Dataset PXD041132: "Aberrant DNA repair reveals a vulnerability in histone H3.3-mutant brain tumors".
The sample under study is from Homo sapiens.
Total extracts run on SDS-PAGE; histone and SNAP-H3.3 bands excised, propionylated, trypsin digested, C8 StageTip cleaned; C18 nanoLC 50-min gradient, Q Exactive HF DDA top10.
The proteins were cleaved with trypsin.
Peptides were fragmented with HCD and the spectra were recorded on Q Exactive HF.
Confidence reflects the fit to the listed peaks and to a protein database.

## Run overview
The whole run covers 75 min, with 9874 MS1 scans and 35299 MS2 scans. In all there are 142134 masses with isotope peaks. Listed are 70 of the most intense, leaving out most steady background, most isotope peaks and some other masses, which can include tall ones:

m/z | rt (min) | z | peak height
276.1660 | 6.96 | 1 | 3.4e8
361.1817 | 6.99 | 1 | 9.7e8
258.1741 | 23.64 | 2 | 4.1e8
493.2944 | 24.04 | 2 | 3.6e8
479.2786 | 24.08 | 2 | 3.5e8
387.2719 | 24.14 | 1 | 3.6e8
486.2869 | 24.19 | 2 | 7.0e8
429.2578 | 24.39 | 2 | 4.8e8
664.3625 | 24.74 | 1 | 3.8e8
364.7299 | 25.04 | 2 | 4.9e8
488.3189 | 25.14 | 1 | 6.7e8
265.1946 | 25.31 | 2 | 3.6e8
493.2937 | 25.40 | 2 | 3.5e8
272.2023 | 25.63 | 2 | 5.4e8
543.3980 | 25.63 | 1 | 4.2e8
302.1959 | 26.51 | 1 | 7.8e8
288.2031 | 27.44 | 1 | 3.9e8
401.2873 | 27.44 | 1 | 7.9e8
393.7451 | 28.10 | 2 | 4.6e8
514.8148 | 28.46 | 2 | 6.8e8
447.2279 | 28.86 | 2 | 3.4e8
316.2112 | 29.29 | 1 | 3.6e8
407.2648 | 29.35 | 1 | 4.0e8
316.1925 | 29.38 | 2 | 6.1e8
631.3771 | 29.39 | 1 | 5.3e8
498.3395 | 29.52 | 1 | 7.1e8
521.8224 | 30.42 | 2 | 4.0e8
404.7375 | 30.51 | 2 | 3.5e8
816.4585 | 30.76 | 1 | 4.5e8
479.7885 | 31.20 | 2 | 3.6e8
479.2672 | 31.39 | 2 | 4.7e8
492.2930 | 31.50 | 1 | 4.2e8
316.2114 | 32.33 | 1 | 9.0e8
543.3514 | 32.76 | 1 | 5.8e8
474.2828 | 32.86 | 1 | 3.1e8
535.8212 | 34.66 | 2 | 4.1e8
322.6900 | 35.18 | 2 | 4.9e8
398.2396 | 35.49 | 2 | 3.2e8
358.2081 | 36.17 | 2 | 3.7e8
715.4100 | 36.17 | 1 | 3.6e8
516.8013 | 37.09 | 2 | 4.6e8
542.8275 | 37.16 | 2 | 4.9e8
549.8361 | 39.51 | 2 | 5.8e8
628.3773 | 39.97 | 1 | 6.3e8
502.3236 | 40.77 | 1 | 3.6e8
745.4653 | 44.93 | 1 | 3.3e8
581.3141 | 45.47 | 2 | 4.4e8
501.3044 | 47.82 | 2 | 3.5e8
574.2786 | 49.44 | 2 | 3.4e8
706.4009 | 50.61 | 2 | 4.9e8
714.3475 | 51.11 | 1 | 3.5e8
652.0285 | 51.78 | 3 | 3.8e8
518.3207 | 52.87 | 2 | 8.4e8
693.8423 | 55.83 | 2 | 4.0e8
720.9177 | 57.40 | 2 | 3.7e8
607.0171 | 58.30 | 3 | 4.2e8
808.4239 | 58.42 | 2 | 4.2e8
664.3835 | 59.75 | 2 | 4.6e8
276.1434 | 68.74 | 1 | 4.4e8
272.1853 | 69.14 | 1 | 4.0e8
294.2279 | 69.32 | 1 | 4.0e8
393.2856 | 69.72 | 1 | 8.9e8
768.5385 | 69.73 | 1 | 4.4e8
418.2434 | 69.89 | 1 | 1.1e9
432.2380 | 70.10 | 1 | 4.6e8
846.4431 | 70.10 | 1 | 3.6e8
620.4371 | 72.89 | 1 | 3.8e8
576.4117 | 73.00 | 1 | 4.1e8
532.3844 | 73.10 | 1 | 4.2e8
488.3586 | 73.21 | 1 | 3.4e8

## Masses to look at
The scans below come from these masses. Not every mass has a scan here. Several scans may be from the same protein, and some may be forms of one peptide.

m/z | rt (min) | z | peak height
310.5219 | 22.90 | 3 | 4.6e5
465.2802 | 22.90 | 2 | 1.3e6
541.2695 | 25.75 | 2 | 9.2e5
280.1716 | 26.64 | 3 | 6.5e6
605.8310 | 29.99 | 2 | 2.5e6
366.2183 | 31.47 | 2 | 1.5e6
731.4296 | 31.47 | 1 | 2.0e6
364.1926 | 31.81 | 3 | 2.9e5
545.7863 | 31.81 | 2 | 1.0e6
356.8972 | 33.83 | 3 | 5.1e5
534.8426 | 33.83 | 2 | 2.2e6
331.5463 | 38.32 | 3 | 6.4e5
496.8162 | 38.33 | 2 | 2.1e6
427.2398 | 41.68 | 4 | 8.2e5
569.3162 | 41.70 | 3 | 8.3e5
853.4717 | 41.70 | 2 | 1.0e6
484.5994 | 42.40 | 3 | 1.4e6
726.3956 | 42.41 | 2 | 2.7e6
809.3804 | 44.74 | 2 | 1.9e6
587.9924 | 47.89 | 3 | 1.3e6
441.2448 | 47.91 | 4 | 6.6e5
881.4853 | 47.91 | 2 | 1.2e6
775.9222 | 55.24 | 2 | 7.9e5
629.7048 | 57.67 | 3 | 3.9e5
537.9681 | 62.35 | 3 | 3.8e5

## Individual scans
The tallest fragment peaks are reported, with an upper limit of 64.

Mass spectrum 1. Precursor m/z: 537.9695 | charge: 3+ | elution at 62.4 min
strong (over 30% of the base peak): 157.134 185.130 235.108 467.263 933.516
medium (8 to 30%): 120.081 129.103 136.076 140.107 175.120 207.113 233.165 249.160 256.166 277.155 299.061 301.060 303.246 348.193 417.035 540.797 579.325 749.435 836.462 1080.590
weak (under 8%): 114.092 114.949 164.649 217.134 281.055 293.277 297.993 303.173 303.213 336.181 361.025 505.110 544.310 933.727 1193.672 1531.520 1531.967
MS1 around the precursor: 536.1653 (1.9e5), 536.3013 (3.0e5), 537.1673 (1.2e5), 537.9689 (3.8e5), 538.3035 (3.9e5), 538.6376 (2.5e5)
Fragment ions: y8 933.52 | a2 157.13 | y8++ 467.26 | internal-AY 235.11 | b2 185.13 | F immonium 120.08 | internal-IAY 348.19 | internal-AY-CO 207.11 | y9++ 540.80 | y7 836.46 | Y immonium 136.08 | y9 1080.59 | internal-YL 277.16 | y6 749.44 | b3 256.17 | internal-YL-CO 249.16 | y1 175.12 | y4 579.33 | y2 303.21 | y10 1193.67
Interpretation: AIAYLFPSGLFEKR
Estimated probability: 99%
Source protein: Small ribosomal subunit protein uS9m (MRPS9, P82933)

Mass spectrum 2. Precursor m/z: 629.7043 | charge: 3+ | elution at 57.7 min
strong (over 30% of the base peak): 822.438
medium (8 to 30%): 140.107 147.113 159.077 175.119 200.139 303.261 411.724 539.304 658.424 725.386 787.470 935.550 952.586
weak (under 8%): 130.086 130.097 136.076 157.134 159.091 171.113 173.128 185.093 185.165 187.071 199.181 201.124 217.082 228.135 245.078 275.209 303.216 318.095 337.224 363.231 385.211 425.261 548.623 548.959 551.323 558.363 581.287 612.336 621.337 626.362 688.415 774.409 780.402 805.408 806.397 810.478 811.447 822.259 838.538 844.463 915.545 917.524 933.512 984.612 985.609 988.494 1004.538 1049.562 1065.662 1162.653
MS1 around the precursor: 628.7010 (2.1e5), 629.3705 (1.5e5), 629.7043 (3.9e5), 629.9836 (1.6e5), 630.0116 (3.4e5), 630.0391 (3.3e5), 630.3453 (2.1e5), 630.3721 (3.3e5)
Fragment ions: y6 822.44 | y6++ 411.72 | b8 952.59 | y1 175.12 | internal-LN-CO 200.14 | b8-NH3 935.55 | y5 725.39 | y4 539.30 | b7 838.54 | y8 1049.56 | b6++ 363.23 | a1 157.13 | y6-NH3 805.41 | b9 1065.66 | internal-LN 228.14 | internal-VA 171.11 | y3 425.26 | W immonium 159.09 | y9 1162.65
Interpretation: K[Propionyl]LVAEKLNIPWNHIR
Estimated probability: 60%
Competing matches: KLVAEK[Propionyl]LNIPWNHIR, probability 25%; [Propionyl]-KLVAEKLNIPWNHIR, probability 5%
The site of the modification is ambiguous.
Source protein: L-aminoadipate-semialdehyde dehydrogenase-phosphopantetheinyl transferase (AASDHPPT, Q9NRN7)

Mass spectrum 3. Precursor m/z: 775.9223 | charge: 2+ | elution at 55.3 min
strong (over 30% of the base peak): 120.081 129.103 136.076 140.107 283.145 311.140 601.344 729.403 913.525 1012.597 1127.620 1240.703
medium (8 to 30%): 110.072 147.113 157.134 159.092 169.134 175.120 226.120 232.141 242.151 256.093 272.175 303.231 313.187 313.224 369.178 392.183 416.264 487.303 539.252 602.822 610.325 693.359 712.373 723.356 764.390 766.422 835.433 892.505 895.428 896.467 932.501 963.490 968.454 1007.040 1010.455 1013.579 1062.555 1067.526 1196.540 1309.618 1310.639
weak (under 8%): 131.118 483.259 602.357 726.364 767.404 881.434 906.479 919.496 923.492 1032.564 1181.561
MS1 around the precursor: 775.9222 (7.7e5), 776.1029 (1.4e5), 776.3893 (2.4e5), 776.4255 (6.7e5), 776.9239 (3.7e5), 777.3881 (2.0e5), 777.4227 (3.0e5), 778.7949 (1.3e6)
Fragment ions: y7 913.53 | a2 283.15 | y9 1127.62 | b2 311.14 | y6 729.40 | Y immonium 136.08 | y10 1240.70 | F immonium 120.08 | y5 601.34 | y8 1012.60 | internal-K[Propionyl]G 242.15 | y1 175.12 | y2 232.14 | b4 539.25 | y6-NH3 712.37 | internal-YLD 392.18 | y4 487.30 | y3 416.26 | b7-H2O 932.50 | internal-K[Propionyl]Q 313.19 | precursor-NH3++ 767.40
Interpretation: FYLDVK[Propionyl]QNAK[Propionyl]GR
Estimated probability: 90%
Source protein: Transcriptional regulator protein Pur-beta (PURB, Q96QR8) (or a close relative)

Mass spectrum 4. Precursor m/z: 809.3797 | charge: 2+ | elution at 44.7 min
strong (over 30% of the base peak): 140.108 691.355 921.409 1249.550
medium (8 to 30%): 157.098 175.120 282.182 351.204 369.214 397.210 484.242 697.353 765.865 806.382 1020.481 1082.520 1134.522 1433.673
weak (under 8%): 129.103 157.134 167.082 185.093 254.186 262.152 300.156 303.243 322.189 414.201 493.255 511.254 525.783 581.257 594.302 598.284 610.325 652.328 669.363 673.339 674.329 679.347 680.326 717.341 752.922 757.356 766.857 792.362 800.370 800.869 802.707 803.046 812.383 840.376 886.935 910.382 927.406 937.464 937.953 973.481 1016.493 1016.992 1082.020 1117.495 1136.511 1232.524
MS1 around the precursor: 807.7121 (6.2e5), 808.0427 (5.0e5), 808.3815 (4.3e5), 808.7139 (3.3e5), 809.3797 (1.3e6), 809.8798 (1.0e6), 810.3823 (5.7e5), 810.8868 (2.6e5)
Fragment ions: y6 691.36 | y8 921.41 | y11 1249.55 | b3 369.21 | y7 806.38 | y10 1134.52 | y13++ 765.87 | a2 157.10 | b4 484.24 | y9 1020.48 | y12 1433.67 | internal-PK[Propionyl]D 397.21 | b3-H2O 351.20 | y1 175.12 | internal-PK[Propionyl] 282.18 | b6 697.35 | b5 598.28 | y4 493.26 | b8 927.41 | y2 322.19 | b2 185.09 | precursor-NH3++ 800.87 | b5-NH3 581.26 | precursor-H2O++ 800.37 | a6 669.36 | internal-K[Propionyl]D 300.16 | b2-H2O 167.08 | b7 812.38 | b6-NH3 680.33 | y11-NH3 1232.52 | internal-PK[Propionyl]DNV 610.33 | y13-NH3++ 757.36 | y6-NH3 674.33 | y5 594.30 | y12++ 717.34 | b8-NH3 910.38 | internal-K[Propionyl]DN 414.20 | y10-NH3 1117.50 | internal-PK[Propionyl]DN 511.25 | y6-H2O 673.34 | internal-PK[Propionyl]-CO 254.19 | b6-H2O 679.35
Interpretation: SPK[Propionyl]DNVDDPTGNFR
Estimated probability: 90%
Source protein: Vesicular integral-membrane protein VIP36 (LMAN2, Q12907)

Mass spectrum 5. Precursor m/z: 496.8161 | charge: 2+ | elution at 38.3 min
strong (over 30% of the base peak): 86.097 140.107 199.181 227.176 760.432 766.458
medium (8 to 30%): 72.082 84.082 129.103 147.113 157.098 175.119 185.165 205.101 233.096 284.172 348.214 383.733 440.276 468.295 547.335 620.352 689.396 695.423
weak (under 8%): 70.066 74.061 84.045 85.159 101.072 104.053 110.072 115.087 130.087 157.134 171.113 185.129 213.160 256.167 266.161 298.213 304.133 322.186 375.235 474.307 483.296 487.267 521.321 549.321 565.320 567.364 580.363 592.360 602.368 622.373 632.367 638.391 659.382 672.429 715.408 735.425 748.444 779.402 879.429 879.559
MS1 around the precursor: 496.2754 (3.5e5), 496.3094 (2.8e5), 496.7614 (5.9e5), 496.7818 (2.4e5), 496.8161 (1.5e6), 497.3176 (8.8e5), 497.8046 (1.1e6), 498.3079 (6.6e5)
Fragment ions: L/I immonium 86.10 | a2 199.18 | y7 766.46 | b2 227.18 | y6 695.42 | K-NH3 immonium 84.08 | y7++ 383.73 | y2 284.17 | y1-H2O 129.10 | y3 468.30 | y8++ 440.28 | V immonium 72.08 | y1 147.11 | y6++ 348.21 | internal-LA-CO 157.13 | y4 567.36 | y2-H2O 266.16 | y5 638.39 | y1-NH3 130.09 | internal-LA 185.13 | H immonium 110.07 | b3 298.21 | internal-K[Propionyl]H 322.19 | internal-AV 171.11
Interpretation: LLAGAVK[Propionyl]HK
Estimated probability: 90%
Source protein: PSME3-interacting protein (PSME3IP1, Q9GZU8)

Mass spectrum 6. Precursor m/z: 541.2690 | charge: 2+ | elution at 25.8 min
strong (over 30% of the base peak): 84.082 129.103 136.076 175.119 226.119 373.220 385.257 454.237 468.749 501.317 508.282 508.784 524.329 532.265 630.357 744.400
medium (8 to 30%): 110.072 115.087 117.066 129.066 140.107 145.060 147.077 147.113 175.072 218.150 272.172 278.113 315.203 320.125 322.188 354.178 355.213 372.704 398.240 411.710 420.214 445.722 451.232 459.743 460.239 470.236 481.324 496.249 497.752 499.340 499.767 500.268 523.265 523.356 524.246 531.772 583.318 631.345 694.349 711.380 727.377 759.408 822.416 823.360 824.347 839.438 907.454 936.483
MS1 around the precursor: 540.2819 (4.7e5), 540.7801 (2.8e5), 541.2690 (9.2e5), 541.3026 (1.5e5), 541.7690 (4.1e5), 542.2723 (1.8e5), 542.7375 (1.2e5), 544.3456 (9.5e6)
Fragment ions: Y immonium 136.08 | K-NH3 immonium 84.08 | y6 744.40 | y7++ 454.24 | y1 175.12 | y5 630.36 | y4 501.32 | y3 373.22 | precursor-H2O++ 532.27 | y2 272.17 | y8++ 497.75 | a2 147.08 | y6-NH3 727.38 | y3-H2O 355.21 | b2 175.07 | b3-H2O 320.13 | y6++ 372.70 | y7-NH3++ 445.72
Interpretation: SSYNEKTPR
Estimated probability: 99%
Source protein: Golgi-resident adenosine 3',5'-bisphosphate 3'-phosphatase (BPNT2, Q9NX62)

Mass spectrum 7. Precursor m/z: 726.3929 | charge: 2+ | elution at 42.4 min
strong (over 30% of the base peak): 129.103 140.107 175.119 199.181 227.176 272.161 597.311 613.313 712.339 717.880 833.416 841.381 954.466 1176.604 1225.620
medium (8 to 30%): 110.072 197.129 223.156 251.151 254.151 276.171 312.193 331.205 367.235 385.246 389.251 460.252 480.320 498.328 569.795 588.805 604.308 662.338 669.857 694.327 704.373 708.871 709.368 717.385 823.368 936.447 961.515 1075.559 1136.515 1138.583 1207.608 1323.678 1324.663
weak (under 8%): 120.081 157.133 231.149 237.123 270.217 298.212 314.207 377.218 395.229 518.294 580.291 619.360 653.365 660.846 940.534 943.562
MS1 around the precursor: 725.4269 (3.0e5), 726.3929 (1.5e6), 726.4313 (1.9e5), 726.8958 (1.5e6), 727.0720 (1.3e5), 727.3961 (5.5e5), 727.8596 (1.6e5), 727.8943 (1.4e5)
Fragment ions: y1 175.12 | y9 1176.60 | precursor-NH3++ 717.88 | y6 833.42 | precursor-H2O++ 717.39 | y5 704.37 | y10++ 662.34 | y8 1075.56 | y7 961.52 | y10 1323.68 | y9++ 588.81 | y3 389.25 | b2 276.17 | F immonium 120.08 | y4 518.29 | b5 619.36 | y9-NH3++ 580.29 | b3 377.22
Interpretation: KFTNKEWETIR
Estimated probability: 90%
Source protein: L-aminoadipate-semialdehyde dehydrogenase-phosphopantetheinyl transferase (AASDHPPT, Q9NRN7)

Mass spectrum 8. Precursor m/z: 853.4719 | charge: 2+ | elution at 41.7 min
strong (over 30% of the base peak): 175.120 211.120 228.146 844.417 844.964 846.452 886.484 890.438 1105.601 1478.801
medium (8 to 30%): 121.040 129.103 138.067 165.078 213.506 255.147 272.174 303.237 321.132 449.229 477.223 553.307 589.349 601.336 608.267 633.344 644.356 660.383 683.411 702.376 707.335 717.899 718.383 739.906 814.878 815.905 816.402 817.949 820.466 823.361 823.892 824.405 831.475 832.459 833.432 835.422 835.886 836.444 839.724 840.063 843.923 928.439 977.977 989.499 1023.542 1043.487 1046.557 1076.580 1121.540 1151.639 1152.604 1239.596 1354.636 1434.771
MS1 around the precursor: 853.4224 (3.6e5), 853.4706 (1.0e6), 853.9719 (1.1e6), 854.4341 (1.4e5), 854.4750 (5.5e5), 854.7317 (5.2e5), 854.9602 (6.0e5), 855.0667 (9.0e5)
Fragment ions: precursor-NH3++ 844.96 | b2-NH3 211.12 | y12 1478.80 | b2 228.15 | y1 175.12 | y7 886.48 | y5 660.38 | b9 1046.56 | y12++ 739.91 | y8 1023.54 | y2 272.17 | y2-NH3 255.15 | b12++ 717.90 | b7 820.47 | b11++ 644.36 | y9 1151.64 | b12 1434.77 | b6 683.41 | y13++ 817.95
Interpretation: ARPVMKHPEQIFPR
Estimated probability: 99%
Source protein: Small ribosomal subunit protein uS9m (MRPS9, P82933)

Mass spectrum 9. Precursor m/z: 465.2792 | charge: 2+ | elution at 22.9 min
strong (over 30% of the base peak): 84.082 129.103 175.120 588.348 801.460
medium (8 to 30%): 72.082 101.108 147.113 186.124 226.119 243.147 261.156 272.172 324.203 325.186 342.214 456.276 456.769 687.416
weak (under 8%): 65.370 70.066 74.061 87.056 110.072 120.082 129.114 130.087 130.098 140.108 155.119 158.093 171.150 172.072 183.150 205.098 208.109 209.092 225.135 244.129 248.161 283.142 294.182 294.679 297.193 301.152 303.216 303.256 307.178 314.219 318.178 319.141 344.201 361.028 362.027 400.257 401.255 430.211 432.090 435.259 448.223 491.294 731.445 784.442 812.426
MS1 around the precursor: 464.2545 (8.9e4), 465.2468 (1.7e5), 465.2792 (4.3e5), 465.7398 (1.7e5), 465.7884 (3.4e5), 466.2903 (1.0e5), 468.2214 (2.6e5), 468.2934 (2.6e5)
Fragment ions: y5 588.35 | K-NH3 immonium 84.08 | y1 175.12 | y7 801.46 | precursor-NH3++ 456.77 | y6 687.42 | b2-NH3 226.12 | b3 342.21 | a1 101.11 | b3-NH3 325.19 | b3-H2O 324.20 | b2 243.15 | V immonium 72.08 | precursor-H2O++ 456.28 | P immonium 70.07 | R immonium 129.11 | y5++ 294.68 | y2 303.22 | a3 314.22 | T immonium 74.06 | b2-H2O 225.14 | y4 491.29 | y1-NH3 158.09 | N immonium 87.06 | y7-NH3 784.44
Interpretation: KNVPTSKR
Estimated probability: 99%
Source protein: Small ribosomal subunit protein uS9m (MRPS9, P82933)

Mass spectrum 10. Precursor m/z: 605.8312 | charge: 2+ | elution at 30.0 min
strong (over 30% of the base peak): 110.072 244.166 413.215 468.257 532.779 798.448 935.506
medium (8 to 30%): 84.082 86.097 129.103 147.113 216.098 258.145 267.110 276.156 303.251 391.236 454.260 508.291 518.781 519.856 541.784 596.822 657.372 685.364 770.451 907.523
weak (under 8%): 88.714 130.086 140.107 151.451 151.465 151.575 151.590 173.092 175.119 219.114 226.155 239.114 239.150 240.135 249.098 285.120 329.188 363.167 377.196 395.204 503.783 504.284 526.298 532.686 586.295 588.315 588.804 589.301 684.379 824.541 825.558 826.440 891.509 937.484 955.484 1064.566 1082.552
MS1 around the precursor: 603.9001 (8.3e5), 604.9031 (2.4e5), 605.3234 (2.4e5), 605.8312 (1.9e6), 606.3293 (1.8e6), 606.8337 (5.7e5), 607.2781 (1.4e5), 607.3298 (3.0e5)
Fragment ions: b7 798.45 | H immonium 110.07 | b9++ 532.78 | b8++ 468.26 | b8 935.51 | y3 413.22 | b6 685.36 | y2-H2O 258.15 | y2 276.16 | precursor-H2O++ 596.82 | a7 770.45 | y1-H2O 129.10 | internal-HE 267.11 | y1 147.11 | K-NH3 immonium 84.08 | a6 657.37 | L/I immonium 86.10 | y4-H2O 508.29 | b2-NH3 239.15 | y4 526.30 | y8 955.48 | b5 586.30 | internal-HE-H2O 249.10 | y1-NH3 130.09 | y3-H2O 395.20 | y8-H2O 937.48 | internal-HE-CO 239.11 | y7 826.44
Interpretation: VRESNVLHEK
Estimated probability: 99%
Source protein: Golgi-resident adenosine 3',5'-bisphosphate 3'-phosphatase (BPNT2, Q9NX62)

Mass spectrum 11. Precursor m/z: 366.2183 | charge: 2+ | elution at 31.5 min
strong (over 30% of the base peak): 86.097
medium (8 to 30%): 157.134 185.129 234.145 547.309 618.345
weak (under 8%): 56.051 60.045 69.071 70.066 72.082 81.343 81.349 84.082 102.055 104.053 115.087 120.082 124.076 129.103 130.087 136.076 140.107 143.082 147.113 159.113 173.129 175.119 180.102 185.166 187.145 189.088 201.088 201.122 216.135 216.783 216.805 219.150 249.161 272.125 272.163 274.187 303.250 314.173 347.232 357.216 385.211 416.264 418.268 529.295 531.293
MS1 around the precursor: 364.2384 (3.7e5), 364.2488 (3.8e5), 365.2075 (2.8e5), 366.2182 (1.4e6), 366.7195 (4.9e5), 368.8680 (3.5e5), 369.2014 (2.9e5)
Fragment ions: L/I immonium 86.10 | y6 618.35 | a2 157.13 | y2 234.15 | y5 547.31 | b2 185.13 | K-NH3 immonium 84.08 | internal-AEA 272.13 | y4 418.27 | y1-H2O 129.10 | y1 147.11 | internal-AE 201.09 | y3 347.23 | y2-H2O 216.14 | S immonium 60.05 | y5-H2O 529.30 | y4-NH3++ 201.12 | y1-NH3 130.09 | b4 385.21 | precursor-H2O++ 357.22 | E immonium 102.06 | b3 314.17 | internal-ALS 272.16
Interpretation: IAEALSK
Estimated probability: 95%
Source protein: DNA replication licensing factor MCM5 (MCM5, P33992)

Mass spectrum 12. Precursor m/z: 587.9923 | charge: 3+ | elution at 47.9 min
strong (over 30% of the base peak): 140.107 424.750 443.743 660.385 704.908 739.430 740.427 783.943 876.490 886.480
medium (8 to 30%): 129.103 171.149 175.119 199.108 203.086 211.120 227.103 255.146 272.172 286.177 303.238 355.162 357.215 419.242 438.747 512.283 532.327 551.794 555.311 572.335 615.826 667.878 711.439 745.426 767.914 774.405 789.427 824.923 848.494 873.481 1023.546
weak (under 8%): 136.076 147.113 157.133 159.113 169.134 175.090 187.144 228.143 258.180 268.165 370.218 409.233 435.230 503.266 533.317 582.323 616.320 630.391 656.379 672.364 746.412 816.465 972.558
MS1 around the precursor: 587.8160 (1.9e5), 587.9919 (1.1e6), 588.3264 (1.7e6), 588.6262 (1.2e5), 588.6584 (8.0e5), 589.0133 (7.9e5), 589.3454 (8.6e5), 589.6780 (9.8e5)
Compared with scan 8, the neutral mass is about 56.03 Da heavier. Shared peaks include that scan's b2, y1, y2, y5, y7 and y8. Moved by the same mass, divided by the ion's charge: scan 8's b6 to 739.43, b7 to 876.49, b11++ to 672.36, y12++ to 767.91.
Fragment ions: y7 886.48 | b7 876.49 | b6 739.43 | y7++ 443.74 | y5 660.39 | y6 789.43 | y1 175.12 | a7 848.49 | b2-NH3 211.12 | y12++ 767.91 | a6 711.44 | b7++ 438.75 | b10++ 615.83 | y2 272.17 | internal-PE 227.10 | internal-PE-CO 199.11 | y4 532.33 | b5 555.31 | internal-PEQ 355.16 | y3 419.24 | y2-NH3 255.15 | y8 1023.55 | b9++ 551.79 | b2 228.14 | precursor-NH3+++ 582.32 | b6++ 370.22 | y7-NH3++ 435.23 | b11++ 672.36 | y8-H2O++ 503.27
Interpretation: ARPVMK[Propionyl]HPEQIFPR
Estimated probability: 90%
Source protein: Small ribosomal subunit protein uS9m (MRPS9, P82933)

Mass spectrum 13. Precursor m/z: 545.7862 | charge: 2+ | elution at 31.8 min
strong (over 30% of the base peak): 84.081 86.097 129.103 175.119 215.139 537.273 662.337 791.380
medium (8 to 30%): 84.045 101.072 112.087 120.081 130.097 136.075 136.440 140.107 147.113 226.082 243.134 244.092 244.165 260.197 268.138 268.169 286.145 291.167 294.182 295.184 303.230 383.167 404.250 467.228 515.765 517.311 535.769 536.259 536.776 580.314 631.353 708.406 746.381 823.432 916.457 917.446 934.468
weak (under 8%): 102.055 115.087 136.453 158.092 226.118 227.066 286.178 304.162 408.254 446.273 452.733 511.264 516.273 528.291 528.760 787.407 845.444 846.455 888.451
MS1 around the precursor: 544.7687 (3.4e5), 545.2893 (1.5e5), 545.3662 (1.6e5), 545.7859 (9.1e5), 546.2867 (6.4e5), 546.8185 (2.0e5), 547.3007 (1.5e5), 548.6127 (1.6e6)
Fragment ions: L/I immonium 86.10 | precursor-NH3++ 537.27 | y1 175.12 | K-NH3 immonium 84.08 | precursor-H2O++ 536.78 | b7 916.46 | b3 383.17 | y5 708.41 | b2 268.14 | y6 823.43 | Q immonium 101.07 | y3 467.23 | Y immonium 136.08 | a1 84.05 | R-NH3 immonium 112.09 | y4 580.31 | y2 304.16 | b6 787.41 | b4 511.26 | E immonium 102.06 | y1-NH3 158.09
Interpretation: [Gln->pyro-Glu]-QRDKLYER
Estimated probability: 99%
Source protein: Transcriptional regulator protein Pur-beta (PURB, Q96QR8)
Probable second peptide in the scan: QDVDNASLAR, charge 2, m/z 544.77; its peaks: b2 244.09 | y4 446.27 | y5 517.31 | y6 631.35 | y7 746.38 | y8 845.44

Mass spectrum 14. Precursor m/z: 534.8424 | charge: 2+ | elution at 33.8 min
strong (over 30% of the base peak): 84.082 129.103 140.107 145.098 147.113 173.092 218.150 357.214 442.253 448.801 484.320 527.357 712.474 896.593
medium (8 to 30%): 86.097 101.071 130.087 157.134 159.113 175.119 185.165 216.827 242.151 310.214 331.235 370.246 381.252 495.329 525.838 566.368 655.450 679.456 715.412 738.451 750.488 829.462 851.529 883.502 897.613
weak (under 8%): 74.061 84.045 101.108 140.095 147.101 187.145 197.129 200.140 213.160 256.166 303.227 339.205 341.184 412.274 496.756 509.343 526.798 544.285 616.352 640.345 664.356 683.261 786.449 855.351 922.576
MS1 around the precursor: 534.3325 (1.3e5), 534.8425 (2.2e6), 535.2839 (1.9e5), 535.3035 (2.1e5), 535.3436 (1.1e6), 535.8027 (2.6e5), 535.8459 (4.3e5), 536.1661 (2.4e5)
Fragment ions: y8++ 448.80 | K-NH3 immonium 84.08 | y7 712.47 | y1-H2O 129.10 | y1 147.11 | a2 145.10 | y2 218.15 | y8 896.59 | b3 357.21 | y5 527.36 | y9++ 484.32 | b2 173.09 | y1-NH3 130.09 | L/I immonium 86.10 | precursor-H2O++ 525.84 | y3 331.24 | internal-K[Propionyl]GK 370.25 | b8 851.53 | internal-PVL 310.21 | b7 738.45 | y6 655.45 | internal-VL-CO 185.17 | internal-PVLA 381.25 | internal-K[Propionyl]G 242.15 | y2-H2O 200.14 | b9 922.58 | internal-PV 197.13 | a1 74.06 | internal-AK[Propionyl] 256.17 | b3-H2O 339.21 | K immonium 101.11 | internal-VL 213.16
Interpretation: TAK[Propionyl]GKPVLAK
Estimated probability: 90%
Source protein: L-aminoadipate-semialdehyde dehydrogenase-phosphopantetheinyl transferase (AASDHPPT, Q9NRN7)

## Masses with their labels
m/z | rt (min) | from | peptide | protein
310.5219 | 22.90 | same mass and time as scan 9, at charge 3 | KNVPTSKR | MRPS9
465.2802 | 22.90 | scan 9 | KNVPTSKR | MRPS9
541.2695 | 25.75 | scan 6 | SSYNEKTPR | BPNT2
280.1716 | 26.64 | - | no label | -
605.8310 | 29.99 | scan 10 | VRESNVLHEK | BPNT2
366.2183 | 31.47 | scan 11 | IAEALSK | MCM5
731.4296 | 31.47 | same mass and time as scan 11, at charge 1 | IAEALSK | MCM5
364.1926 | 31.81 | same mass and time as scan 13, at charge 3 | [Gln->pyro-Glu]-QRDKLYER | PURB
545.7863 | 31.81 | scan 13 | [Gln->pyro-Glu]-QRDKLYER | PURB
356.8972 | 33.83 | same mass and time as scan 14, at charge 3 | TAK[Propionyl]GKPVLAK | AASDHPPT
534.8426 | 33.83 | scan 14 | TAK[Propionyl]GKPVLAK | AASDHPPT
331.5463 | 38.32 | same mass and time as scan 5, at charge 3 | LLAGAVK[Propionyl]HK | PSME3IP1
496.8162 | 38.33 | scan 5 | LLAGAVK[Propionyl]HK | PSME3IP1
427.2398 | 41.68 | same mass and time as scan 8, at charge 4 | ARPVMKHPEQIFPR | MRPS9
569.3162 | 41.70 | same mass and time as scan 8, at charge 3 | ARPVMKHPEQIFPR | MRPS9
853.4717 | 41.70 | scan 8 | ARPVMKHPEQIFPR | MRPS9
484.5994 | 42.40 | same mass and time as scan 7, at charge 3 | KFTNKEWETIR | AASDHPPT
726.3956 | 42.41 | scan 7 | KFTNKEWETIR | AASDHPPT
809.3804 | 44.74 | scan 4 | SPK[Propionyl]DNVDDPTGNFR | LMAN2
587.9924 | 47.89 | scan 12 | ARPVMK[Propionyl]HPEQIFPR | MRPS9
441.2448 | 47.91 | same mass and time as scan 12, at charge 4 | ARPVMK[Propionyl]HPEQIFPR | MRPS9
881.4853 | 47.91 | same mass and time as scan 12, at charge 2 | ARPVMK[Propionyl]HPEQIFPR | MRPS9
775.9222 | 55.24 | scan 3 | FYLDVK[Propionyl]QNAK[Propionyl]GR | PURB (or a close relative)
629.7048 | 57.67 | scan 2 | K[Propionyl]LVAEKLNIPWNHIR (site uncertain) | AASDHPPT
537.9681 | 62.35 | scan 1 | AIAYLFPSGLFEKR | MRPS9

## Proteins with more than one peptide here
- Scans 1, 8, 9 and 12: 3 peptides of Small ribosomal subunit protein uS9m (MRPS9, P82933). These scans cover residues 59-66 and 107-134 of its 396 residues.
- Scans 2, 7 and 14: 3 peptides of L-aminoadipate-semialdehyde dehydrogenase-phosphopantetheinyl transferase (AASDHPPT, Q9NRN7). These scans cover residues 69-83, 87-96 and 151-161 of its 309 residues.
- Scans 3 and 13: 2 peptides of Transcriptional regulator protein Pur-beta (PURB, Q96QR8). These scans cover residues 46-57 and 286-293 of its 312 residues. 1 of the peptides could also come from a close relative.
- Scans 6 and 10: 2 peptides of Golgi-resident adenosine 3',5'-bisphosphate 3'-phosphatase (BPNT2, Q9NX62). These scans cover residues 84-93 and 230-238 of its 359 residues.